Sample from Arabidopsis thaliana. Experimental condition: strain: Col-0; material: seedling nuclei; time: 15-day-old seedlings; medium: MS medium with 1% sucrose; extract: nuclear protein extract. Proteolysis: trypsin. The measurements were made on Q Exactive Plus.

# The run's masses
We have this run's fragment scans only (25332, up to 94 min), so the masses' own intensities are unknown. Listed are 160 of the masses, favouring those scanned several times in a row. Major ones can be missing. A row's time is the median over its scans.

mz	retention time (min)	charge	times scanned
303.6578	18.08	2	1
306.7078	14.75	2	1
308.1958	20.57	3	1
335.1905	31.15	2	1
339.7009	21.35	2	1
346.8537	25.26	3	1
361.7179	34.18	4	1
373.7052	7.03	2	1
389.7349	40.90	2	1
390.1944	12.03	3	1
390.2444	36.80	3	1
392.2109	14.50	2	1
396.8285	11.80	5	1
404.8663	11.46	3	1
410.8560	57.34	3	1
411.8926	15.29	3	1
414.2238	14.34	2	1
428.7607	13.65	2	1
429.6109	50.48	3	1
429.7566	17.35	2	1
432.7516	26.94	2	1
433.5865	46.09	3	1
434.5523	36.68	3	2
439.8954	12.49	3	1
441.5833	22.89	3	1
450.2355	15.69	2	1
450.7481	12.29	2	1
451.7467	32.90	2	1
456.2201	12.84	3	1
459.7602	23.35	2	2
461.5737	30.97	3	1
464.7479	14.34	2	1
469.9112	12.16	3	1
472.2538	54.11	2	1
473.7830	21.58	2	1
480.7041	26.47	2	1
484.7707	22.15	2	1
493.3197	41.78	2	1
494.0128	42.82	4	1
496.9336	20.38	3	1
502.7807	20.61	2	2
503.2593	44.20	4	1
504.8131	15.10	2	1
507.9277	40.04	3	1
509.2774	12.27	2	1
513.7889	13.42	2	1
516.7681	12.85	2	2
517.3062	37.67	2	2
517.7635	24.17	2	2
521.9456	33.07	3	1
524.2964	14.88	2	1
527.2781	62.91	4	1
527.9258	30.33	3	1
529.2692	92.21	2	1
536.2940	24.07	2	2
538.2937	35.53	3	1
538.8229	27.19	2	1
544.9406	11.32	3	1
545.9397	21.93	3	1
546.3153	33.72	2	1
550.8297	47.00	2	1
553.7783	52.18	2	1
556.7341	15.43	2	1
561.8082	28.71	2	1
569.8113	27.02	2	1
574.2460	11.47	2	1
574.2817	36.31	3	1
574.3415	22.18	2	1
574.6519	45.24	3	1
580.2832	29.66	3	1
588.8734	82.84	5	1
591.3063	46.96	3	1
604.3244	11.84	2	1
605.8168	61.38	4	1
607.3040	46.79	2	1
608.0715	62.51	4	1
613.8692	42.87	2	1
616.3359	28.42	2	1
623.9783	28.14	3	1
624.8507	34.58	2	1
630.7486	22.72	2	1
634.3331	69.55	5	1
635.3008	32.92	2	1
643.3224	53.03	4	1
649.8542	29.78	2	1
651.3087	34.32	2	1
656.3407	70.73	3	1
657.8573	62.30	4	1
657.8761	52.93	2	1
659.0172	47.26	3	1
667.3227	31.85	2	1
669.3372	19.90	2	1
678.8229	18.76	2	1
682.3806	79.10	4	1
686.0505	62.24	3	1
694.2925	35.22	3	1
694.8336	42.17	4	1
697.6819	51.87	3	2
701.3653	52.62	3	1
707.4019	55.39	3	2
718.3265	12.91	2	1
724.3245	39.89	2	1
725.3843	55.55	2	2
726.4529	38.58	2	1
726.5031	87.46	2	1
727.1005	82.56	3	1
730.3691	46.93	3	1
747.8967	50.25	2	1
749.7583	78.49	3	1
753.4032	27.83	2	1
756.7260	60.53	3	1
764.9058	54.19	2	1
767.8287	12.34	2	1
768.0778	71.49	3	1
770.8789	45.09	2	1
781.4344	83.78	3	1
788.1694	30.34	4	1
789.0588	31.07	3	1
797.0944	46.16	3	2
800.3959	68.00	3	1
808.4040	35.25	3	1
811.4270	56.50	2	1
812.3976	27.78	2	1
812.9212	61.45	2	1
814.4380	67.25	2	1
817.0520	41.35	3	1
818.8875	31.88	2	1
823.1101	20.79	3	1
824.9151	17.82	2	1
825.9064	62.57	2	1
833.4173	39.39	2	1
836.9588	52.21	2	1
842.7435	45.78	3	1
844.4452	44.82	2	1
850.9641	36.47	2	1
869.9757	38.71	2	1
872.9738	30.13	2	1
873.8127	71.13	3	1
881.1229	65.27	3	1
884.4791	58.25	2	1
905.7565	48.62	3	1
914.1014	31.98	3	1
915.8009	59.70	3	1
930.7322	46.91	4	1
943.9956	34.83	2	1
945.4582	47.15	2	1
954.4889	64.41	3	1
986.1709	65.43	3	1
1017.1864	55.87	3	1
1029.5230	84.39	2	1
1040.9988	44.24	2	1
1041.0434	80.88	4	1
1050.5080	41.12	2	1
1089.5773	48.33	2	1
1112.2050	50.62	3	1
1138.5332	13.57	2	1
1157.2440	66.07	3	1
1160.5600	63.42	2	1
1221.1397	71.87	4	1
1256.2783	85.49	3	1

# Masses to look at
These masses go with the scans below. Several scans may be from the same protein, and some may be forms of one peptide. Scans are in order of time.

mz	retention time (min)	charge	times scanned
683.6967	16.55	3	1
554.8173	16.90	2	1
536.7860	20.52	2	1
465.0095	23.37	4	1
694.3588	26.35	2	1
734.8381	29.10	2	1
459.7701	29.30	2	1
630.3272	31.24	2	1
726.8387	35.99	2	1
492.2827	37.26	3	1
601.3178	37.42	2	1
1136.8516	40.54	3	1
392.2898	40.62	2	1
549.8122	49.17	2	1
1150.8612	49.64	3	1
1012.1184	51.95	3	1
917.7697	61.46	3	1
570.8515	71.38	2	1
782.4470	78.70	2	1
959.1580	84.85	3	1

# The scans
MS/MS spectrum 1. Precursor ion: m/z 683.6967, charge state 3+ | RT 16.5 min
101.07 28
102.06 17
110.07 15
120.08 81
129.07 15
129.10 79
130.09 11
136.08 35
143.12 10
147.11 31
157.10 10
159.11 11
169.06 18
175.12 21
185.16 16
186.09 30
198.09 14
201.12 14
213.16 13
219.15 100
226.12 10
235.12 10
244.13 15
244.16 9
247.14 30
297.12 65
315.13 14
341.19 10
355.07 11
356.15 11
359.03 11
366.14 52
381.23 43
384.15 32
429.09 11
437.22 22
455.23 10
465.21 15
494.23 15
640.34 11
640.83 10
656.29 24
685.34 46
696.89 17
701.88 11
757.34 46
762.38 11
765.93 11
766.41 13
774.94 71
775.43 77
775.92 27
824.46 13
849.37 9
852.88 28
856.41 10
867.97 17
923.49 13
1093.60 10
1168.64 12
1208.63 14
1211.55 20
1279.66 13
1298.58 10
Candidate: EGQSVGVIADGIDKNGKPHK
ID confidence: 99%
From: Ferredoxin--NADP reductase, leaf isozyme 2, chloroplastic (LFNR2, Q8W493)
Marked peaks:
101.07 28 imm Q
102.06 17 a1
110.07 15 imm H
120.08 81 ?
129.07 15 ?
129.10 79 y1-H2O
130.09 11 y1-NH3
136.08 35 ?
143.12 10 ?
147.11 31 y1
157.10 10 ?
159.11 11 ?
169.06 18 b2-H2O
175.12 21 ?
185.16 16 ?
186.09 30 ?
198.09 14 ?
201.12 14 ?
213.16 13 ?
219.15 100 ?
226.12 10 int(SVG-H2O)
235.12 10 ?
244.13 15 int(SVG)
244.16 9 ?
247.14 30 ?
297.12 65 b3-H2O
315.13 14 b3
341.19 10 ?
355.07 11 ?
356.15 11 ?
359.03 11 ?
366.14 52 ?
381.23 43 y3
384.15 32 b4-H2O
429.09 11 ?
437.22 22 ?
455.23 10 ?
465.21 15 ?
494.23 15 ?
640.34 11 y12++
640.83 10 ?
656.29 24 ?
685.34 46 b14++
696.89 17 y13++
701.88 11 ?
757.34 46 ?
762.38 11 b16-NH3++
765.93 11 y15-H2O++
766.41 13 y15-NH3++
774.94 71 y15++
775.43 77 ?
775.92 27 ?
824.46 13 y16++
849.37 9 ?
852.88 28 ?
856.41 10 ?
867.97 17 y17++
923.49 13 y8
1093.60 10 y10
1168.64 12 ?
1208.63 14 y11
1211.55 20 ?
1279.66 13 y12
1298.58 10 ?

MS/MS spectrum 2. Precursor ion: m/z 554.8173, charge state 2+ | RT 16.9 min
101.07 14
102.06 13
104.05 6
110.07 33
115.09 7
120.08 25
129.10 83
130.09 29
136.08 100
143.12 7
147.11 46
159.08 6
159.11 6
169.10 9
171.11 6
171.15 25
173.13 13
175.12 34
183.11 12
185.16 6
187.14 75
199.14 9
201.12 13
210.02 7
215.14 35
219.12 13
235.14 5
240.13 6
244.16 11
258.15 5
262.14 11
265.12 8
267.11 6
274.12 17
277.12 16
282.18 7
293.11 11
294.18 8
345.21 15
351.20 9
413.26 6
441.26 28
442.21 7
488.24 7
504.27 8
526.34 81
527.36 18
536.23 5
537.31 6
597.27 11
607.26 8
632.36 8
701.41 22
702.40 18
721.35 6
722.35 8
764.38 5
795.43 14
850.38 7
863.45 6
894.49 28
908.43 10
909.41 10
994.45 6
Candidate: TIVYKIEDK
ID confidence: 99%
From: Actin-depolymerizing factor 2 (ADF2, Q39251)
Marked peaks:
101.07 14 ?
102.06 13 imm E
104.05 6 ?
110.07 33 ?
115.09 7 ?
120.08 25 ?
129.10 83 y1-H2O
130.09 29 y1-NH3
136.08 100 imm Y
143.12 7 ?
147.11 46 y1
159.08 6 ?
159.11 6 ?
169.10 9 ?
171.11 6 ?
171.15 25 ?
173.13 13 ?
175.12 34 ?
183.11 12 ?
185.16 6 ?
187.14 75 a2
199.14 9 ?
201.12 13 ?
210.02 7 ?
215.14 35 b2
219.12 13 ?
235.14 5 ?
240.13 6 ?
244.16 11 ?
258.15 5 ?
262.14 11 y2
265.12 8 ?
267.11 6 ?
274.12 17 ?
277.12 16 ?
282.18 7 ?
293.11 11 ?
294.18 8 b5-H2O++
345.21 15 ?
351.20 9 ?
413.26 6 ?
441.26 28 ?
442.21 7 ?
488.24 7 ?
504.27 8 y4
526.34 81 ?
527.36 18 ?
536.23 5 ?
537.31 6 ?
597.27 11 ?
607.26 8 ?
632.36 8 y5
701.41 22 b6-NH3
702.40 18 ?
721.35 6 ?
722.35 8 ?
764.38 5 ?
795.43 14 y6
850.38 7 ?
863.45 6 ?
894.49 28 y7
908.43 10 ?
909.41 10 ?
994.45 6 ?

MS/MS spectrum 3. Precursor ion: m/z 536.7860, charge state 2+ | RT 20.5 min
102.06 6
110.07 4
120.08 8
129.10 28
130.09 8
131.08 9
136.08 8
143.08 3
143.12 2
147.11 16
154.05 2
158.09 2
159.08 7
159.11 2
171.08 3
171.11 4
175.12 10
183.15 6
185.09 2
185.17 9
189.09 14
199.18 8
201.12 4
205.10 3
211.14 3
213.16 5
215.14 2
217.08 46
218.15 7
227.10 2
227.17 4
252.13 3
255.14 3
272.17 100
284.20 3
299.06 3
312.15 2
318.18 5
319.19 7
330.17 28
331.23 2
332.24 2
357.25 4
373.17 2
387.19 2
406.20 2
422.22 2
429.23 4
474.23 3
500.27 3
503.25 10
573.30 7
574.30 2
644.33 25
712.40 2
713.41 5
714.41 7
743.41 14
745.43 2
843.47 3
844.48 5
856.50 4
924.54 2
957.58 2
Candidate: SELVAVSDPR
ID confidence: 99%
From: Glutathione hydrolase 1 (GGT1, Q8VYW6)
Marked peaks:
102.06 6 imm E
110.07 4 ?
120.08 8 ?
129.10 28 ?
130.09 8 ?
131.08 9 ?
136.08 8 ?
143.08 3 ?
143.12 2 int(VA-CO)
147.11 16 ?
154.05 2 ?
158.09 2 y1-NH3
159.08 7 ?
159.11 2 ?
171.08 3 ?
171.11 4 int(VA)
175.12 10 y1
183.15 6 ?
185.09 2 ?
185.17 9 int(LV-CO)
189.09 14 a2
199.18 8 ?
201.12 4 ?
205.10 3 ?
211.14 3 ?
213.16 5 int(LV)
215.14 2 ?
217.08 46 b2
218.15 7 ?
227.10 2 ?
227.17 4 ?
252.13 3 ?
255.14 3 y2-NH3
272.17 100 y2
284.20 3 int(LVA)
299.06 3 ?
312.15 2 b3-H2O
318.18 5 ?
319.19 7 ?
330.17 28 b3
331.23 2 ?
332.24 2 ?
357.25 4 ?
373.17 2 int(AVSD)
387.19 2 ?
406.20 2 ?
422.22 2 ?
429.23 4 b4
474.23 3 y4
500.27 3 b5
503.25 10 ?
573.30 7 y5
574.30 2 ?
644.33 25 y6
712.40 2 ?
713.41 5 ?
714.41 7 ?
743.41 14 y7
745.43 2 ?
843.47 3 ?
844.48 5 ?
856.50 4 y8
924.54 2 ?
957.58 2 ?

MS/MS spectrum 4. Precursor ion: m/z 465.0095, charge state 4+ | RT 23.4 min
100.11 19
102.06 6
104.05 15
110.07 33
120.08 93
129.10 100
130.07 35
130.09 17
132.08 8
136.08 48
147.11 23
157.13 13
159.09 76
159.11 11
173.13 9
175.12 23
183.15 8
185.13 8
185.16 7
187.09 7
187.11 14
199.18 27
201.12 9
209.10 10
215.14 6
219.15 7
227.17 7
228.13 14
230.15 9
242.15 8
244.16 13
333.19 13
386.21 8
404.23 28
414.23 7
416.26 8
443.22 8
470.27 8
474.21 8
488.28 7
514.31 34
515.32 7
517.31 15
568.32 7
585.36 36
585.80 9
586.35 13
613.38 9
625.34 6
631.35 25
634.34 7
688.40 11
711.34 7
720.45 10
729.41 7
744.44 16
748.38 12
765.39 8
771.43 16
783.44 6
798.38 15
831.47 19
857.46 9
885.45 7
Candidate: TKEDVRPIFWANRPK
ID confidence: 99%
From: Methylenetetrahydrofolate reductase (NADH) 1 (MTHFR1, Q9SE60) (or a close relative)
Marked peaks:
100.11 19 ?
102.06 6 imm E
104.05 15 ?
110.07 33 ?
120.08 93 imm F
129.10 100 y1-H2O
130.07 35 ?
130.09 17 y1-NH3
132.08 8 ?
136.08 48 ?
147.11 23 y1
157.13 13 ?
159.09 76 imm W
159.11 11 ?
173.13 9 ?
175.12 23 ?
183.15 8 ?
185.13 8 ?
185.16 7 ?
187.09 7 ?
187.11 14 ?
199.18 27 ?
201.12 9 ?
209.10 10 ?
215.14 6 ?
219.15 7 ?
227.17 7 ?
228.13 14 ?
230.15 9 b2
242.15 8 ?
244.16 13 y2
333.19 13 ?
386.21 8 y6++
404.23 28 ?
414.23 7 ?
416.26 8 ?
443.22 8 ?
470.27 8 b8++
474.21 8 b4
488.28 7 ?
514.31 34 y4
515.32 7 ?
517.31 15 ?
568.32 7 y5-NH3
585.36 36 ?
585.80 9 ?
586.35 13 ?
613.38 9 ?
625.34 6 ?
631.35 25 ?
634.34 7 ?
688.40 11 ?
711.34 7 ?
720.45 10 ?
729.41 7 ?
744.44 16 ?
748.38 12 ?
765.39 8 ?
771.43 16 y6
783.44 6 ?
798.38 15 ?
831.47 19 ?
857.46 9 ?
885.45 7 ?

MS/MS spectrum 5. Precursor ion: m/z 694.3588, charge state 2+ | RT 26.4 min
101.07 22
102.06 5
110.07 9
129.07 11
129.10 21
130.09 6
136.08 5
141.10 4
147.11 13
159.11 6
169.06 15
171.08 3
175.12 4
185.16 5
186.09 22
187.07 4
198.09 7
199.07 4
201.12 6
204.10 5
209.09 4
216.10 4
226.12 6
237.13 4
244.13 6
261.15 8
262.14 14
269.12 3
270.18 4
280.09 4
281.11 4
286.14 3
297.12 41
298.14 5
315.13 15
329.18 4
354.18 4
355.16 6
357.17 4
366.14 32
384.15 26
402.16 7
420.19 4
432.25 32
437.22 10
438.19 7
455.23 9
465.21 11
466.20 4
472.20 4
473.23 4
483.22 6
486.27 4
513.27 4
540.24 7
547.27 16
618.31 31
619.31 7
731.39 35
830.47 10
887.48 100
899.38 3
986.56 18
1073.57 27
Against scan 1, the neutral mass is about 661.37 Da lighter. Recurring here: that scan's b3 and y1. Moved by the same mass: that scan's y8 to 262.14 (y2 here), y10 to 432.25 (y4 here), y11 to 547.27 (y5 here).
Candidate: EGQSVGVIADGIDK
ID confidence: 99%
From: Ferredoxin--NADP reductase, leaf isozyme 2, chloroplastic (LFNR2, Q8W493)
Marked peaks:
101.07 22 imm Q
102.06 5 a1
110.07 9 ?
129.07 11 ?
129.10 21 y1-H2O
130.09 6 y1-NH3
136.08 5 ?
141.10 4 ?
147.11 13 y1
159.11 6 ?
169.06 15 b2-H2O
171.08 3 ?
175.12 4 ?
185.16 5 ?
186.09 22 int(GQ)
187.07 4 b2
198.09 7 int(QS-H2O)
199.07 4 ?
201.12 6 ?
204.10 5 ?
209.09 4 ?
216.10 4 int(QS)
226.12 6 ?
237.13 4 ?
244.13 6 y2-H2O
261.15 8 ?
262.14 14 y2
269.12 3 ?
270.18 4 int(GVI)
280.09 4 ?
281.11 4 ?
286.14 3 int(DGI)
297.12 41 b3-H2O
298.14 5 ?
315.13 15 b3
329.18 4 ?
354.18 4 ?
355.16 6 ?
357.17 4 ?
366.14 32 ?
384.15 26 b4-H2O
402.16 7 b4
420.19 4 ?
432.25 32 y4
437.22 10 ?
438.19 7 ?
455.23 9 ?
465.21 11 ?
466.20 4 ?
472.20 4 ?
473.23 4 ?
483.22 6 b5-H2O
486.27 4 ?
513.27 4 ?
540.24 7 b6-H2O
547.27 16 y5
618.31 31 y6
619.31 7 ?
731.39 35 y7
830.47 10 y8
887.48 100 y9
899.38 3 ?
986.56 18 y10
1073.57 27 y11

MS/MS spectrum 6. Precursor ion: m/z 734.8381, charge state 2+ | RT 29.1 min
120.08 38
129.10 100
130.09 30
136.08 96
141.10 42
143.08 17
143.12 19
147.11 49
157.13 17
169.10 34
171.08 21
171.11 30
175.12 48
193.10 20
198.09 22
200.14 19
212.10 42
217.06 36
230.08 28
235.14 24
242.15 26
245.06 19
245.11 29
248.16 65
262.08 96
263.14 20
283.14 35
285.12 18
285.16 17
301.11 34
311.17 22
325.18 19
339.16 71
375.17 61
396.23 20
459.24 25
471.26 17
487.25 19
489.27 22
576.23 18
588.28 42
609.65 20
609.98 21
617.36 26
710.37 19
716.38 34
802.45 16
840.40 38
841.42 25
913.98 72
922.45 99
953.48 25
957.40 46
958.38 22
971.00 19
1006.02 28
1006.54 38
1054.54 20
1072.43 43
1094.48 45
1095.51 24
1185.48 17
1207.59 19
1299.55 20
Candidate: M(+15.99)NLGDPDFTDVTK
ID confidence: 99%
From: Glutathione hydrolase 1 (GGT1, Q8VYW6)
Marked peaks:
120.08 38 imm F
129.10 100 y1-H2O
130.09 30 y1-NH3
136.08 96 ?
141.10 42 ?
143.08 17 ?
143.12 19 ?
147.11 49 y1
157.13 17 ?
169.10 34 ?
171.08 21 ?
171.11 30 ?
175.12 48 ?
193.10 20 ?
198.09 22 b2-CH4SO
200.14 19 ?
212.10 42 ?
217.06 36 ?
230.08 28 ?
235.14 24 ?
242.15 26 ?
245.06 19 b2-NH3
245.11 29 ?
248.16 65 y2
262.08 96 b2
263.14 20 ?
283.14 35 ?
285.12 18 ?
285.16 17 ?
301.11 34 ?
311.17 22 b3-CH4SO
325.18 19 ?
339.16 71 ?
375.17 61 b3
396.23 20 ?
459.24 25 ?
471.26 17 ?
487.25 19 ?
489.27 22 ?
576.23 18 int(PDFTD)
588.28 42 ?
609.65 20 ?
609.98 21 ?
617.36 26 ?
710.37 19 y6
716.38 34 ?
802.45 16 ?
840.40 38 ?
841.42 25 ?
913.98 72 ?
922.45 99 y8
953.48 25 ?
957.40 46 ?
958.38 22 ?
971.00 19 ?
1006.02 28 ?
1006.54 38 ?
1054.54 20 ?
1072.43 43 ?
1094.48 45 ?
1095.51 24 ?
1185.48 17 ?
1207.59 19 y11
1299.55 20 ?

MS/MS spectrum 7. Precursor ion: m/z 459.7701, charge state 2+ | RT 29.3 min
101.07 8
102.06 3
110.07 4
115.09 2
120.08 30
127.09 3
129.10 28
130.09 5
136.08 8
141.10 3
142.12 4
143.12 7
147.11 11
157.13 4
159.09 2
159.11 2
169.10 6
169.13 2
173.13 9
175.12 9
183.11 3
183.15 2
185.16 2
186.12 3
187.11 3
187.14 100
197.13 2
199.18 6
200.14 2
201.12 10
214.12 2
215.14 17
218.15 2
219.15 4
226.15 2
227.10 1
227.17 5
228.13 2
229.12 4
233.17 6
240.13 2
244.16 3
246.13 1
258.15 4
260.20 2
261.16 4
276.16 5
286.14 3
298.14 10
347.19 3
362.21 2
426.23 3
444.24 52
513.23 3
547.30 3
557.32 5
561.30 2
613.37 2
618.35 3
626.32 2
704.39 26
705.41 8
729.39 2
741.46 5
Candidate: TIFLPAEK
ID confidence: 99%
From: ATP-citrate synthase alpha chain protein 3 (ACLA-3, O80526)
Marked peaks:
101.07 8 ?
102.06 3 imm E
110.07 4 ?
115.09 2 ?
120.08 30 imm F
127.09 3 ?
129.10 28 y1-H2O
130.09 5 y1-NH3
136.08 8 ?
141.10 3 int(PA-CO)
142.12 4 ?
143.12 7 ?
147.11 11 y1
157.13 4 ?
159.09 2 ?
159.11 2 ?
169.10 6 int(PA)
169.13 2 ?
173.13 9 ?
175.12 9 ?
183.11 3 ?
183.15 2 ?
185.16 2 ?
186.12 3 ?
187.11 3 ?
187.14 100 a2
197.13 2 b2-H2O
199.18 6 ?
200.14 2 ?
201.12 10 ?
214.12 2 y4-NH3++
215.14 17 b2
218.15 2 ?
219.15 4 ?
226.15 2 ?
227.10 1 ?
227.17 5 ?
228.13 2 ?
229.12 4 ?
233.17 6 int(IF-CO)
240.13 2 ?
244.16 3 ?
246.13 1 ?
258.15 4 y2-H2O
260.20 2 ?
261.16 4 int(IF)
276.16 5 y2
286.14 3 ?
298.14 10 int(PAE)
347.19 3 y3
362.21 2 b3
426.23 3 y4-H2O
444.24 52 y4
513.23 3 ?
547.30 3 ?
557.32 5 y5
561.30 2 ?
613.37 2 ?
618.35 3 ?
626.32 2 ?
704.39 26 y6
705.41 8 ?
729.39 2 ?
741.46 5 ?

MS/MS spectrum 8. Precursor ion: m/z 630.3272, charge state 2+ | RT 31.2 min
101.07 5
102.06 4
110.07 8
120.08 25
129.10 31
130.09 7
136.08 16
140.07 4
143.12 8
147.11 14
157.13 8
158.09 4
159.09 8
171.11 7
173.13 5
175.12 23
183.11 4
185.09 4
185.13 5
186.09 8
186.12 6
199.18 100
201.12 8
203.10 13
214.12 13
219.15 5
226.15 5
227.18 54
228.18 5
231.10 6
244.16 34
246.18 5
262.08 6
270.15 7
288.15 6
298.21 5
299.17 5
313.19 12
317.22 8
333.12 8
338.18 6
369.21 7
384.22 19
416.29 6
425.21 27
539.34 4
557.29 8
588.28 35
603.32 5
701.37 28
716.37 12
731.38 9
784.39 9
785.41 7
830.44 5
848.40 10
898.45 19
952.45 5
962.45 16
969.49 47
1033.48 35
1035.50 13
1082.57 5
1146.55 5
Candidate: LLANM(+15.99)LYSYR
ID confidence: 99%
From: Proteasome subunit beta type-5-A (PBE1, O23717) (or a close relative)
Marked peaks:
101.07 5 ?
102.06 4 ?
110.07 8 ?
120.08 25 ?
129.10 31 ?
130.09 7 ?
136.08 16 imm Y
140.07 4 ?
143.12 8 ?
147.11 14 ?
157.13 8 int(LA-CO)
158.09 4 y1-NH3
159.09 8 ?
171.11 7 ?
173.13 5 ?
175.12 23 y1
183.11 4 ?
185.09 4 ?
185.13 5 int(LA)
186.09 8 int(AN)
186.12 6 ?
199.18 100 a2
201.12 8 ?
203.10 13 ?
214.12 13 ?
219.15 5 ?
226.15 5 ?
227.18 54 b2
228.18 5 b2 M+1
231.10 6 ?
244.16 34 ?
246.18 5 ?
262.08 6 int(NM(+15.99))
270.15 7 ?
288.15 6 ?
298.21 5 b3
299.17 5 ?
313.19 12 ?
317.22 8 ?
333.12 8 int(ANM(+15.99))
338.18 6 y2
369.21 7 ?
384.22 19 ?
416.29 6 ?
425.21 27 y3
539.34 4 ?
557.29 8 ?
588.28 35 y4
603.32 5 ?
701.37 28 y5
716.37 12 ?
731.38 9 ?
784.39 9 ?
785.41 7 ?
830.44 5 ?
848.40 10 y6
898.45 19 ?
952.45 5 ?
962.45 16 y7
969.49 47 y8-CH4SO
1033.48 35 y8
1035.50 13 ?
1082.57 5 y9-CH4SO
1146.55 5 ?

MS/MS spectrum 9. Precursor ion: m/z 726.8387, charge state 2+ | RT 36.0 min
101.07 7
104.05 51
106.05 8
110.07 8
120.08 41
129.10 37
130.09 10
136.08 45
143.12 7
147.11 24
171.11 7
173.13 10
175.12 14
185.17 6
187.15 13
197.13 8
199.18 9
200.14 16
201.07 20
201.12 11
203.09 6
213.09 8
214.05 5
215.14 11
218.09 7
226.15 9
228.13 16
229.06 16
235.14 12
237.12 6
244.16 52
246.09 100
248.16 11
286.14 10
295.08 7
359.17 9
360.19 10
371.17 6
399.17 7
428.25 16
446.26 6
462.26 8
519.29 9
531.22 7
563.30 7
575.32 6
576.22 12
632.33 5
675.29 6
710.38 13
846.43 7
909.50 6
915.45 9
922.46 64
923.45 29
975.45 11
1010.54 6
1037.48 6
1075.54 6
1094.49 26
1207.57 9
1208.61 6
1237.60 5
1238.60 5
Relative to scan 6, the neutral mass is about 16.00 Da lighter. The peaks in common include scan 6's y1, y2, y6, y8 and y11. Moved by the same mass: scan 6's b2 to 246.09, b3 to 359.17.
Candidate: MNLGDPDFTDVTK
ID confidence: 99%
From: Glutathione hydrolase 1 (GGT1, Q8VYW6)
Marked peaks:
101.07 7 ?
104.05 51 imm M
106.05 8 ?
110.07 8 ?
120.08 41 imm F
129.10 37 y1-H2O
130.09 10 y1-NH3
136.08 45 ?
143.12 7 int(LG-CO)
147.11 24 y1
171.11 7 int(LG)
173.13 10 int(VT-CO)
175.12 14 ?
185.17 6 ?
187.15 13 ?
197.13 8 ?
199.18 9 ?
200.14 16 int(NL-CO)
201.07 20 ?
201.12 11 int(VT)
203.09 6 ?
213.09 8 int(DP)
214.05 5 ?
215.14 11 ?
218.09 7 a2
226.15 9 ?
228.13 16 int(NL)
229.06 16 b2-NH3
235.14 12 ?
237.12 6 ?
244.16 52 ?
246.09 100 b2
248.16 11 y2
286.14 10 int(LGD)
295.08 7 ?
359.17 9 b3
360.19 10 ?
371.17 6 ?
399.17 7 b4-NH3
428.25 16 ?
446.26 6 ?
462.26 8 y4
519.29 9 ?
531.22 7 b5
563.30 7 y5
575.32 6 ?
576.22 12 ?
632.33 5 ?
675.29 6 ?
710.38 13 y6
846.43 7 ?
909.50 6 ?
915.45 9 ?
922.46 64 y8
923.45 29 ?
975.45 11 ?
1010.54 6 ?
1037.48 6 y9
1075.54 6 ?
1094.49 26 y10
1207.57 9 y11
1208.61 6 ?
1237.60 5 ?
1238.60 5 ?

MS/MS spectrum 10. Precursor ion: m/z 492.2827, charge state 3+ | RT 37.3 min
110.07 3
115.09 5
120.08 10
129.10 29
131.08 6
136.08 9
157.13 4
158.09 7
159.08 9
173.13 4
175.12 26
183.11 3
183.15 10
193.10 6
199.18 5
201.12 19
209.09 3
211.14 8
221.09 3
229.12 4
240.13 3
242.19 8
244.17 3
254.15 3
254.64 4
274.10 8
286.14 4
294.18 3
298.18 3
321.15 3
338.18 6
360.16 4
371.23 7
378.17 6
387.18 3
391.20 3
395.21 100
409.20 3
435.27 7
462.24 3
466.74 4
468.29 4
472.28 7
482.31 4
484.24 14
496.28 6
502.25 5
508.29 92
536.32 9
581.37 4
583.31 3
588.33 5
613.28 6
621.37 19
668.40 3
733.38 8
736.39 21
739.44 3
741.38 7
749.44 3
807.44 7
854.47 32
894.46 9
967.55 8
Candidate: IKEPLSADILGYR
ID confidence: 98%
From: Glutathione hydrolase 1 (GGT1, Q8VYW6)
Marked peaks:
110.07 3 ?
115.09 5 ?
120.08 10 ?
129.10 29 ?
131.08 6 int(SA-CO)
136.08 9 imm Y
157.13 4 ?
158.09 7 y1-NH3
159.08 9 int(SA)
173.13 4 int(LS-CO)
175.12 26 y1
183.11 3 int(LS-H2O)
183.15 10 int(PL-CO)
193.10 6 int(GY-CO)
199.18 5 ?
201.12 19 int(LS)
209.09 3 ?
211.14 8 int(PL)
221.09 3 int(GY)
229.12 4 int(DI)
240.13 3 ?
242.19 8 b2
244.17 3 ?
254.15 3 ?
254.64 4 y4++
274.10 8 int(SAD)
286.14 4 ?
294.18 3 ?
298.18 3 int(PLS)
321.15 3 y2-NH3
338.18 6 y2
360.16 4 ?
371.23 7 b3
378.17 6 y3-NH3
387.18 3 ?
391.20 3 ?
395.21 100 y3
409.20 3 ?
435.27 7 ?
462.24 3 ?
466.74 4 ?
468.29 4 b4
472.28 7 ?
482.31 4 ?
484.24 14 int(PLSAD)
496.28 6 ?
502.25 5 ?
508.29 92 y4
536.32 9 ?
581.37 4 b5
583.31 3 ?
588.33 5 ?
613.28 6 ?
621.37 19 y5
668.40 3 b6
733.38 8 ?
736.39 21 y6
739.44 3 b7
741.38 7 ?
749.44 3 ?
807.44 7 y7
854.47 32 b8
894.46 9 y8
967.55 8 b9

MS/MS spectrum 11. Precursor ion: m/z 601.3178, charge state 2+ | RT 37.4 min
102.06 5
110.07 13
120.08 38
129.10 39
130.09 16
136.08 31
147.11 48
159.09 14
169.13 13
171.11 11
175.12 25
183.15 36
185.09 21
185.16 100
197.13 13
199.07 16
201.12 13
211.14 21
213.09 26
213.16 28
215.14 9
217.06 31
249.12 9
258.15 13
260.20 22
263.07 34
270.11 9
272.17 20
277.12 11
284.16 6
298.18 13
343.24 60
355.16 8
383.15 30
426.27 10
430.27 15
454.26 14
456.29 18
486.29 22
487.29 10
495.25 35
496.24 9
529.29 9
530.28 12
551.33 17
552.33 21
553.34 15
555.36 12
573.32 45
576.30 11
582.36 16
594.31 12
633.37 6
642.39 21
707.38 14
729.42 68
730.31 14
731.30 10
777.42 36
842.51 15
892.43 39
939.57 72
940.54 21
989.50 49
Candidate: M(+15.99)DPLSSVLAPR
ID confidence: 99%
From: Glutathione hydrolase 1 (GGT1, Q8VYW6) (or a close relative)
Marked peaks:
102.06 5 ?
110.07 13 ?
120.08 38 ?
129.10 39 ?
130.09 16 ?
136.08 31 ?
147.11 48 ?
159.09 14 ?
169.13 13 ?
171.11 11 ?
175.12 25 y1
183.15 36 ?
185.09 21 ?
185.16 100 ?
197.13 13 ?
199.07 16 b2-CH4SO
201.12 13 ?
211.14 21 ?
213.09 26 ?
213.16 28 ?
215.14 9 ?
217.06 31 ?
249.12 9 ?
258.15 13 ?
260.20 22 ?
263.07 34 b2
270.11 9 ?
272.17 20 y2
277.12 11 ?
284.16 6 ?
298.18 13 ?
343.24 60 ?
355.16 8 ?
383.15 30 ?
426.27 10 ?
430.27 15 ?
454.26 14 ?
456.29 18 y4
486.29 22 ?
487.29 10 ?
495.25 35 ?
496.24 9 b5-CH4SO
529.29 9 ?
530.28 12 ?
551.33 17 ?
552.33 21 ?
553.34 15 ?
555.36 12 y5
573.32 45 ?
576.30 11 ?
582.36 16 ?
594.31 12 ?
633.37 6 ?
642.39 21 y6
707.38 14 ?
729.42 68 y7
730.31 14 ?
731.30 10 ?
777.42 36 ?
842.51 15 y8
892.43 39 ?
939.57 72 y9
940.54 21 ?
989.50 49 ?

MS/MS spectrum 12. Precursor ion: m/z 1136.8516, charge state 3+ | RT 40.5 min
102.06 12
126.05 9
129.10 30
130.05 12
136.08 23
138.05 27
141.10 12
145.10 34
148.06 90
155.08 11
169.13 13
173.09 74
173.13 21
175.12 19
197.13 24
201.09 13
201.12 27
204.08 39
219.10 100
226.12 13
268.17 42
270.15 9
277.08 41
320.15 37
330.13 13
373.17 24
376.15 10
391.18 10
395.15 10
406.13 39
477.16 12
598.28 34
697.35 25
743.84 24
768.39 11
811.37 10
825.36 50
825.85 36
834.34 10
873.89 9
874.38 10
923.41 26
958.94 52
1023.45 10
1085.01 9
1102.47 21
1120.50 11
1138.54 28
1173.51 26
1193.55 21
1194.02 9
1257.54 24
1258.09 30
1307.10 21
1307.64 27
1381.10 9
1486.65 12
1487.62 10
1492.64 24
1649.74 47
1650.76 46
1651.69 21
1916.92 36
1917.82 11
Candidate: LSGDDVGELHYHYYPVAPATAEQVM(+15.99)EEATAE
ID confidence: 90%
From: Proteasome subunit beta type-5-A (PBE1, O23717)
Marked peaks:
102.06 12 imm E
126.05 9 ?
129.10 30 ?
130.05 12 y1-H2O
136.08 23 imm Y
138.05 27 ?
141.10 12 ?
145.10 34 int(AT-CO)
148.06 90 y1
155.08 11 int(AT-H2O)
169.13 13 int(PV-CO)
173.09 74 int(AT)
173.13 21 a2
175.12 19 ?
197.13 24 int(PV)
201.09 13 y2-H2O
201.12 27 b2
204.08 39 ?
219.10 100 y2
226.12 13 ?
268.17 42 int(PVA)
270.15 9 ?
277.08 41 int(M(+15.99)E)
320.15 37 y3
330.13 13 int(DDV)
373.17 24 b4
376.15 10 int(VM(+15.99)E)
391.18 10 y4
395.15 10 ?
406.13 39 int(M(+15.99)EE)
477.16 12 int(M(+15.99)EEA)
598.28 34 ?
697.35 25 ?
743.84 24 b13++
768.39 11 ?
811.37 10 ?
825.36 50 b14++
825.85 36 ?
834.34 10 ?
873.89 9 b15++
874.38 10 ?
923.41 26 b16++
958.94 52 b17++
1023.45 10 y9
1085.01 9 ?
1102.47 21 ?
1120.50 11 ?
1138.54 28 ?
1173.51 26 ?
1193.55 21 b22++
1194.02 9 ?
1257.54 24 ?
1258.09 30 ?
1307.10 21 b24++
1307.64 27 ?
1381.10 9 ?
1486.65 12 b13
1487.62 10 ?
1492.64 24 y14
1649.74 47 b14
1650.76 46 ?
1651.69 21 ?
1916.92 36 b17
1917.82 11 ?

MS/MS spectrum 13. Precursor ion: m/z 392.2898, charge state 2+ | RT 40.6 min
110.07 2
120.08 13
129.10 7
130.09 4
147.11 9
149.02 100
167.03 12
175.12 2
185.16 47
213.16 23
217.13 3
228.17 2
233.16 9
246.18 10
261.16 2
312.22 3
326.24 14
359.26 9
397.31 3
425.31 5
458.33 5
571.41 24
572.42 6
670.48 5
Candidate: LVLVLVK
ID confidence: 50%
Also possible: IVIVLVK, probability 50%
These differ only by I and L, which have the same mass.
From: Protein ecdysoneless homolog (At5g65490, Q9LSM5) (or a close relative)
Marked peaks under the best match:
110.07 2 ?
120.08 13 ?
129.10 7 y1-H2O
130.09 4 y1-NH3
147.11 9 y1
149.02 100 ?
167.03 12 ?
175.12 2 ?
185.16 47 a2
213.16 23 b2
217.13 3 ?
228.17 2 y2-H2O
233.16 9 ?
246.18 10 y2
261.16 2 ?
312.22 3 int(VLV)
326.24 14 b3
359.26 9 y3
397.31 3 a4
425.31 5 b4
458.33 5 y4
571.41 24 y5
572.42 6 ?
670.48 5 y6

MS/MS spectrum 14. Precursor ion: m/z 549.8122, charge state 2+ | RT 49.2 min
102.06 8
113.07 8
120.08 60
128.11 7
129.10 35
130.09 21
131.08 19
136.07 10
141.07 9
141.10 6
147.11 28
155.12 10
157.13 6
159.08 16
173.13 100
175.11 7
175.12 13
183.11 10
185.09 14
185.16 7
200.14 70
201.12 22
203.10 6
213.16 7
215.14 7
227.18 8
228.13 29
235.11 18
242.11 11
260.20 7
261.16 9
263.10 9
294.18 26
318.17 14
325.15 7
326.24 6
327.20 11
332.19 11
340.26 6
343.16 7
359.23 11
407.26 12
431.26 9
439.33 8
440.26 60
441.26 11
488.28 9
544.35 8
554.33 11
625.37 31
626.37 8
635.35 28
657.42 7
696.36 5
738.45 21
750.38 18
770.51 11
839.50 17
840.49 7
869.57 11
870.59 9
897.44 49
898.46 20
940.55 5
Candidate: GTTTLAFIFK
ID confidence: 99%
From: Proteasome subunit beta type-5-A (PBE1, O23717) (or a close relative)
Marked peaks:
102.06 8 ?
113.07 8 ?
120.08 60 imm F
128.11 7 ?
129.10 35 y1-H2O
130.09 21 y1-NH3
131.08 19 a2
136.07 10 ?
141.07 9 b2-H2O
141.10 6 ?
147.11 28 y1
155.12 10 ?
157.13 6 ?
159.08 16 b2
173.13 100 ?
175.11 7 ?
175.12 13 ?
183.11 10 ?
185.09 14 ?
185.16 7 ?
200.14 70 ?
201.12 22 ?
203.10 6 ?
213.16 7 ?
215.14 7 ?
227.18 8 ?
228.13 29 ?
235.11 18 ?
242.11 11 b3-H2O
260.20 7 ?
261.16 9 ?
263.10 9 ?
294.18 26 y2
318.17 14 ?
325.15 7 ?
326.24 6 ?
327.20 11 ?
332.19 11 int(LAF)
340.26 6 ?
343.16 7 b4-H2O
359.23 11 ?
407.26 12 y3
431.26 9 ?
439.33 8 ?
440.26 60 ?
441.26 11 ?
488.28 9 ?
544.35 8 ?
554.33 11 y4
625.37 31 y5
626.37 8 ?
635.35 28 ?
657.42 7 ?
696.36 5 ?
738.45 21 y6
750.38 18 ?
770.51 11 ?
839.50 17 y7
840.49 7 ?
869.57 11 ?
870.59 9 ?
897.44 49 ?
898.46 20 ?
940.55 5 y8

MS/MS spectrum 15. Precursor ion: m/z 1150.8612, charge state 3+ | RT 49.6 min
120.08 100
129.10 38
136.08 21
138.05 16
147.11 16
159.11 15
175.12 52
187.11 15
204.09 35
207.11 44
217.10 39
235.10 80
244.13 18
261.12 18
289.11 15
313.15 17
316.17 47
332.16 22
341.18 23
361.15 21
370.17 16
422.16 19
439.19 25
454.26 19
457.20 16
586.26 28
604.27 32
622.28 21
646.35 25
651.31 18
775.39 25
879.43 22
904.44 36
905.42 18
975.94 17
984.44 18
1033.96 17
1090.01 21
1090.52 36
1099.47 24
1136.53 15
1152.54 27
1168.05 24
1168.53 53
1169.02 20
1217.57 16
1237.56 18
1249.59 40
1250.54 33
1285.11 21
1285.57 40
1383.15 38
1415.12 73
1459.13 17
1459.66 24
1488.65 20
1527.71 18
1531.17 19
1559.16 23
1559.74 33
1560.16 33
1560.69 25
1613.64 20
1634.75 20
Candidate: FSVGSGSPYAYGVLDSGYKYDM(+15.99)SVEEASELAR
ID confidence: 90%
From: Proteasome subunit beta type-5-A (PBE1, O23717)
Marked peaks:
120.08 100 imm F
129.10 38 ?
136.08 21 imm Y
138.05 16 ?
147.11 16 ?
159.11 15 ?
175.12 52 y1
187.11 15 ?
204.09 35 ?
207.11 44 a2
217.10 39 b2-H2O
235.10 80 b2
244.13 18 int(SVG)
261.12 18 ?
289.11 15 int(GSGS)
313.15 17 ?
316.17 47 b3-H2O
332.16 22 ?
341.18 23 ?
361.15 21 ?
370.17 16 ?
422.16 19 ?
439.19 25 ?
454.26 19 ?
457.20 16 ?
586.26 28 ?
604.27 32 b7-H2O
622.28 21 b7
646.35 25 y6
651.31 18 int(PYAYGV)
775.39 25 y7
879.43 22 ?
904.44 36 y8
905.42 18 ?
975.94 17 y17++
984.44 18 ?
1033.96 17 ?
1090.01 21 y19++
1090.52 36 y10
1099.47 24 ?
1136.53 15 ?
1152.54 27 ?
1168.05 24 y21++
1168.53 53 ?
1169.02 20 ?
1217.57 16 y22-CH4SO++
1237.56 18 y11
1249.59 40 y22++
1250.54 33 ?
1285.11 21 y23++
1285.57 40 ?
1383.15 38 ?
1415.12 73 ?
1459.13 17 ?
1459.66 24 ?
1488.65 20 ?
1527.71 18 ?
1531.17 19 ?
1559.16 23 ?
1559.74 33 ?
1560.16 33 ?
1560.69 25 ?
1613.64 20 ?
1634.75 20 ?

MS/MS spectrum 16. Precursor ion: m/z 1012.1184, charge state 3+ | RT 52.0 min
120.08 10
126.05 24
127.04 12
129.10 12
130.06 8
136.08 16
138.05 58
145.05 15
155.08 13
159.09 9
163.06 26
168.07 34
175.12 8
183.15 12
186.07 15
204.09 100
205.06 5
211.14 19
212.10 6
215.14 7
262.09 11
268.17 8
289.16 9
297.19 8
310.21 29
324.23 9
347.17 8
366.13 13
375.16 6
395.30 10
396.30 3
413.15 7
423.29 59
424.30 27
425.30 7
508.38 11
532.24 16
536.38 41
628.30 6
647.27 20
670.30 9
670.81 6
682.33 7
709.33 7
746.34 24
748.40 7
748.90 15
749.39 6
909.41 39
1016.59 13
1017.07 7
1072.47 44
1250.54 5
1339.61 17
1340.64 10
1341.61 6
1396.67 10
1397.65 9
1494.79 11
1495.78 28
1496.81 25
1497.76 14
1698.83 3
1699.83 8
Candidate: GM(+15.99)GLSVGTM(+15.99)IAGWDETGPGLYYVDNEGGR
ID confidence: 90%
From: Proteasome subunit beta type-5-A (PBE1, O23717) (or a close relative)
Marked peaks:
120.08 10 ?
126.05 24 ?
127.04 12 ?
129.10 12 ?
130.06 8 ?
136.08 16 imm Y
138.05 58 ?
145.05 15 ?
155.08 13 ?
159.09 9 imm W
163.06 26 ?
168.07 34 ?
175.12 8 y1
183.15 12 ?
186.07 15 ?
204.09 100 ?
205.06 5 b2
211.14 19 ?
212.10 6 int(GPG)
215.14 7 ?
262.09 11 b3
268.17 8 int(PGL)
289.16 9 y3
297.19 8 ?
310.21 29 ?
324.23 9 ?
347.17 8 a4
366.13 13 ?
375.16 6 b4
395.30 10 ?
396.30 3 ?
413.15 7 ?
423.29 59 ?
424.30 27 ?
425.30 7 ?
508.38 11 ?
532.24 16 y5
536.38 41 ?
628.30 6 ?
647.27 20 y6
670.30 9 ?
670.81 6 ?
682.33 7 ?
709.33 7 ?
746.34 24 y7
748.40 7 ?
748.90 15 ?
749.39 6 ?
909.41 39 y8
1016.59 13 ?
1017.07 7 ?
1072.47 44 y9
1250.54 5 ?
1339.61 17 y12
1340.64 10 ?
1341.61 6 ?
1396.67 10 y13
1397.65 9 ?
1494.79 11 ?
1495.78 28 ?
1496.81 25 ?
1497.76 14 ?
1698.83 3 ?
1699.83 8 ?

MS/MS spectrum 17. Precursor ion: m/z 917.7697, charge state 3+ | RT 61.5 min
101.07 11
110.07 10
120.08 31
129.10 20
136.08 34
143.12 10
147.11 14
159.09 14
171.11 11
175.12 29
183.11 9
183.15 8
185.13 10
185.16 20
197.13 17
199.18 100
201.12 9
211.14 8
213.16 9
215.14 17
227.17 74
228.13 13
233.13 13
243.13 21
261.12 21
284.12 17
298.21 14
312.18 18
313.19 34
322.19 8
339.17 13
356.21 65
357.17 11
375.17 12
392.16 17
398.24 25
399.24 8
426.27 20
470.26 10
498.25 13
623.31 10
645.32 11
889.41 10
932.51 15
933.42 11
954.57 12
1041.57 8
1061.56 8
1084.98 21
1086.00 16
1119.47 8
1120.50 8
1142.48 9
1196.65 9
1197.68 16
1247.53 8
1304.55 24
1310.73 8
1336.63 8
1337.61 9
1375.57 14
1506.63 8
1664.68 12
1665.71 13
Candidate: IIEINPYMLGTMAGGAADC(+57.02)QFWHR
ID confidence: 99%
From: Proteasome subunit beta type-5-A (PBE1, O23717) (or a close relative)
Marked peaks:
101.07 11 imm Q
110.07 10 imm H
120.08 31 imm F
129.10 20 ?
136.08 34 imm Y
143.12 10 int(LG-CO)
147.11 14 ?
159.09 14 imm W
171.11 11 int(LG)
175.12 29 y1
183.11 9 ?
183.15 8 ?
185.13 10 ?
185.16 20 ?
197.13 17 ?
199.18 100 a2
201.12 9 ?
211.14 8 ?
213.16 9 ?
215.14 17 int(IE-CO)
227.17 74 b2
228.13 13 int(IN)
233.13 13 int(PY-CO)
243.13 21 int(IE)
261.12 21 int(PY)
284.12 17 ?
298.21 14 ?
312.18 18 y2
313.19 34 ?
322.19 8 ?
339.17 13 int(EIN-H2O)
356.21 65 b3
357.17 11 int(EIN)
375.17 12 int(NPY)
392.16 17 int(PYM)
398.24 25 ?
399.24 8 ?
426.27 20 ?
470.26 10 int(IEIN)
498.25 13 y3
623.31 10 ?
645.32 11 y4
889.41 10 y16++
932.51 15 ?
933.42 11 y6
954.57 12 ?
1041.57 8 ?
1061.56 8 ?
1084.98 21 y19++
1086.00 16 ?
1119.47 8 y8
1120.50 8 ?
1142.48 9 ?
1196.65 9 ?
1197.68 16 ?
1247.53 8 y10
1304.55 24 y11
1310.73 8 ?
1336.63 8 ?
1337.61 9 ?
1375.57 14 y12
1506.63 8 y13
1664.68 12 y15
1665.71 13 ?

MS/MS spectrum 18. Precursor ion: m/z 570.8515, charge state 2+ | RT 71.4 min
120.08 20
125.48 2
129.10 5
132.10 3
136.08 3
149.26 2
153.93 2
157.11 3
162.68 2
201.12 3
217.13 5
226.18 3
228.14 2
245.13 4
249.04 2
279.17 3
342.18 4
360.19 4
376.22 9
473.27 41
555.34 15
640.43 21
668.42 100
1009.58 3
Candidate: RWVILPPFL
ID confidence: 99%
From: Very-long-chain enoyl-CoA reductase (ECR, Q9M2U2)
Marked peaks:
120.08 20 imm F
125.48 2 ?
129.10 5 ?
132.10 3 y1
136.08 3 ?
149.26 2 ?
153.93 2 ?
157.11 3 ?
162.68 2 ?
201.12 3 ?
217.13 5 ?
226.18 3 ?
228.14 2 ?
245.13 4 ?
249.04 2 ?
279.17 3 y2
342.18 4 int(PPF)
360.19 4 ?
376.22 9 y3
473.27 41 y4
555.34 15 b4
640.43 21 a5
668.42 100 b5
1009.58 3 b8

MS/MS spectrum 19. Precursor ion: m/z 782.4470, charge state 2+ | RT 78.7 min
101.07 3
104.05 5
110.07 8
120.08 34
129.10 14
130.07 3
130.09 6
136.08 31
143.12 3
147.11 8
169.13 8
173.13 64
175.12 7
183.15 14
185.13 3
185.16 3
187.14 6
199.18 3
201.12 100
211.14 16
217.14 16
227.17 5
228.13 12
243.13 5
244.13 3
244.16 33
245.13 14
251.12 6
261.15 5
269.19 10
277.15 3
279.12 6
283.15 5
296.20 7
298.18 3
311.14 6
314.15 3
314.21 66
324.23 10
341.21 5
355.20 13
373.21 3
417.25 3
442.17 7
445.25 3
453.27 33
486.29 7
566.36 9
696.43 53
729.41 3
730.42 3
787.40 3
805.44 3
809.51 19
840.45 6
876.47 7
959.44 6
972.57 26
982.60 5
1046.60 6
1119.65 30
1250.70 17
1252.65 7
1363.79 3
Candidate: SLLMFYLPLLEPK
ID confidence: 99%
From: Isopentenyl-diphosphate delta-isomerase (MDF20.5, Q9FM77)
Marked peaks:
101.07 3 ?
104.05 5 imm M
110.07 8 ?
120.08 34 imm F
129.10 14 y1-H2O
130.07 3 ?
130.09 6 y1-NH3
136.08 31 imm Y
143.12 3 ?
147.11 8 y1
169.13 8 ?
173.13 64 a2
175.12 7 ?
183.15 14 int(LP-CO)
185.13 3 ?
185.16 3 ?
187.14 6 ?
199.18 3 int(LL-CO)
201.12 100 b2
211.14 16 int(LP)
217.14 16 int(LM-CO)
227.17 5 int(LL)
228.13 12 ?
243.13 5 int(LE)
244.13 3 ?
244.16 33 y2
245.13 14 int(LM)
251.12 6 int(MF-CO)
261.15 5 ?
269.19 10 ?
277.15 3 int(YL)
279.12 6 int(MF)
283.15 5 int(FY-CO)
296.20 7 b3-H2O
298.18 3 ?
311.14 6 int(FY)
314.15 3 ?
314.21 66 b3
324.23 10 int(LPL)
341.21 5 ?
355.20 13 y3-H2O
373.21 3 y3
417.25 3 a4
442.17 7 ?
445.25 3 b4
453.27 33 int(PLLE)
486.29 7 y4
566.36 9 ?
696.43 53 y6
729.41 3 ?
730.42 3 y12-NH3++
787.40 3 ?
805.44 3 ?
809.51 19 y7
840.45 6 ?
876.47 7 ?
959.44 6 ?
972.57 26 y8
982.60 5 ?
1046.60 6 ?
1119.65 30 y9
1250.70 17 y10
1252.65 7 ?
1363.79 3 y11

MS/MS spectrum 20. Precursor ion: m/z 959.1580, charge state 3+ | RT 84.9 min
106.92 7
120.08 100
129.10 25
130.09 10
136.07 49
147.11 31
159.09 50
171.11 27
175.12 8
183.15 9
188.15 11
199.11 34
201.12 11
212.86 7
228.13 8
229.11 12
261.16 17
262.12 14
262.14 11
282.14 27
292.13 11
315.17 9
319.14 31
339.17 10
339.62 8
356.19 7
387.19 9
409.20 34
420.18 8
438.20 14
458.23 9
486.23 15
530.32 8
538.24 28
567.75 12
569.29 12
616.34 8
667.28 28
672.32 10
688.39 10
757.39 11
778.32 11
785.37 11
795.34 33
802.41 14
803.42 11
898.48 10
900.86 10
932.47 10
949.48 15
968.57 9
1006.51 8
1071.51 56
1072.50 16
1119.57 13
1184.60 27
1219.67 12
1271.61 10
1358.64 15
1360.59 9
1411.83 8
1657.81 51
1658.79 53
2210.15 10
Candidate: FNGLAWLFLGVPTTSSLLYQEEFDK
ID confidence: 99%
From: Ferredoxin--NADP reductase, leaf isozyme 2, chloroplastic (LFNR2, Q8W493)
Marked peaks:
106.92 7 ?
120.08 100 imm F
129.10 25 y1-H2O
130.09 10 y1-NH3
136.07 49 imm Y
147.11 31 y1
159.09 50 imm W
171.11 27 int(GL)
175.12 8 ?
183.15 9 ?
188.15 11 ?
199.11 34 int(PT)
201.12 11 int(SL)
212.86 7 ?
228.13 8 ?
229.11 12 ?
261.16 17 int(LF)
262.12 14 b2
262.14 11 y2
282.14 27 ?
292.13 11 int(YQ)
315.17 9 ?
319.14 31 b3
339.17 10 ?
339.62 8 ?
356.19 7 int(NGLA)
387.19 9 ?
409.20 34 y3
420.18 8 ?
438.20 14 ?
458.23 9 ?
486.23 15 b5-NH3
530.32 8 ?
538.24 28 y4
567.75 12 ?
569.29 12 ?
616.34 8 ?
667.28 28 y5
672.32 10 b6-NH3
688.39 10 ?
757.39 11 ?
778.32 11 y6-NH3
785.37 11 ?
795.34 33 y6
802.41 14 b7
803.42 11 ?
898.48 10 ?
900.86 10 ?
932.47 10 b8-NH3
949.48 15 b8
968.57 9 ?
1006.51 8 ?
1071.51 56 y8
1072.50 16 ?
1119.57 13 b10
1184.60 27 y9
1219.67 12 ?
1271.61 10 y10
1358.64 15 y11
1360.59 9 ?
1411.83 8 ?
1657.81 51 y14
1658.79 53 ?
2210.15 10 ?

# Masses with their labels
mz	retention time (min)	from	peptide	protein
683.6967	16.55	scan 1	EGQSVGVIADGIDKNGKPHK	LFNR2
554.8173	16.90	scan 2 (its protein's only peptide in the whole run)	TIVYKIEDK	ADF2 (rests on one peptide)
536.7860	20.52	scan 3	SELVAVSDPR	GGT1
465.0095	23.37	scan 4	TKEDVRPIFWANRPK	MTHFR1 (or a close relative)
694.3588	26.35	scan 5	EGQSVGVIADGIDK	LFNR2
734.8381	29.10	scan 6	M(+15.99)NLGDPDFTDVTK	GGT1
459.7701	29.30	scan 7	TIFLPAEK	ACLA-3
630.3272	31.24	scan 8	LLANM(+15.99)LYSYR	PBE1 (or a close relative)
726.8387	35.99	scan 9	MNLGDPDFTDVTK	GGT1
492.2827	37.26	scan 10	IKEPLSADILGYR	GGT1
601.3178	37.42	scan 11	M(+15.99)DPLSSVLAPR	GGT1 (or a close relative)
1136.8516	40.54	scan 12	LSGDDVGELHYHYYPVAPATAEQVM(+15.99)EEATAE	PBE1
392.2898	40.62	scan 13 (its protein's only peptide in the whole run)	LVLVLVK (I or L uncertain)	At5g65490 (or a close relative) (rests on one peptide)
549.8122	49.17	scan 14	GTTTLAFIFK	PBE1 (or a close relative)
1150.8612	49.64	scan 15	FSVGSGSPYAYGVLDSGYKYDM(+15.99)SVEEASELAR	PBE1
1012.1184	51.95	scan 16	GM(+15.99)GLSVGTM(+15.99)IAGWDETGPGLYYVDNEGGR	PBE1 (or a close relative)
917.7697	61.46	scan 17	IIEINPYMLGTMAGGAADC(+57.02)QFWHR	PBE1 (or a close relative)
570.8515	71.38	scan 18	RWVILPPFL	ECR
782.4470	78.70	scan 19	SLLMFYLPLLEPK	MDF20.5
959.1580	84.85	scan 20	FNGLAWLFLGVPTTSSLLYQEEFDK	LFNR2

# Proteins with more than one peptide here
- Scans 1, 5 and 20: 3 peptides of Ferredoxin--NADP reductase, leaf isozyme 2, chloroplastic (LFNR2, Q8W493). These scans cover residues 127-146 and 249-273 of its 369 residues.
- Scans 3, 6, 9, 10 and 11: 4 peptides of Glutathione hydrolase 1 (GGT1, Q8VYW6). These scans cover residues 252-264, 315-327, 481-491 and 555-564 of its 572 residues. 1 of the peptides could also come from a close relative.
- Scans 8, 12, 14, 15, 16 and 17: 6 peptides of Proteasome subunit beta type-5-A (PBE1, O23717). These scans cover residues 57-66, 91-114, 139-177, 183-214 and 244-274 of its 274 residues. 4 of the peptides could also come from a close relative.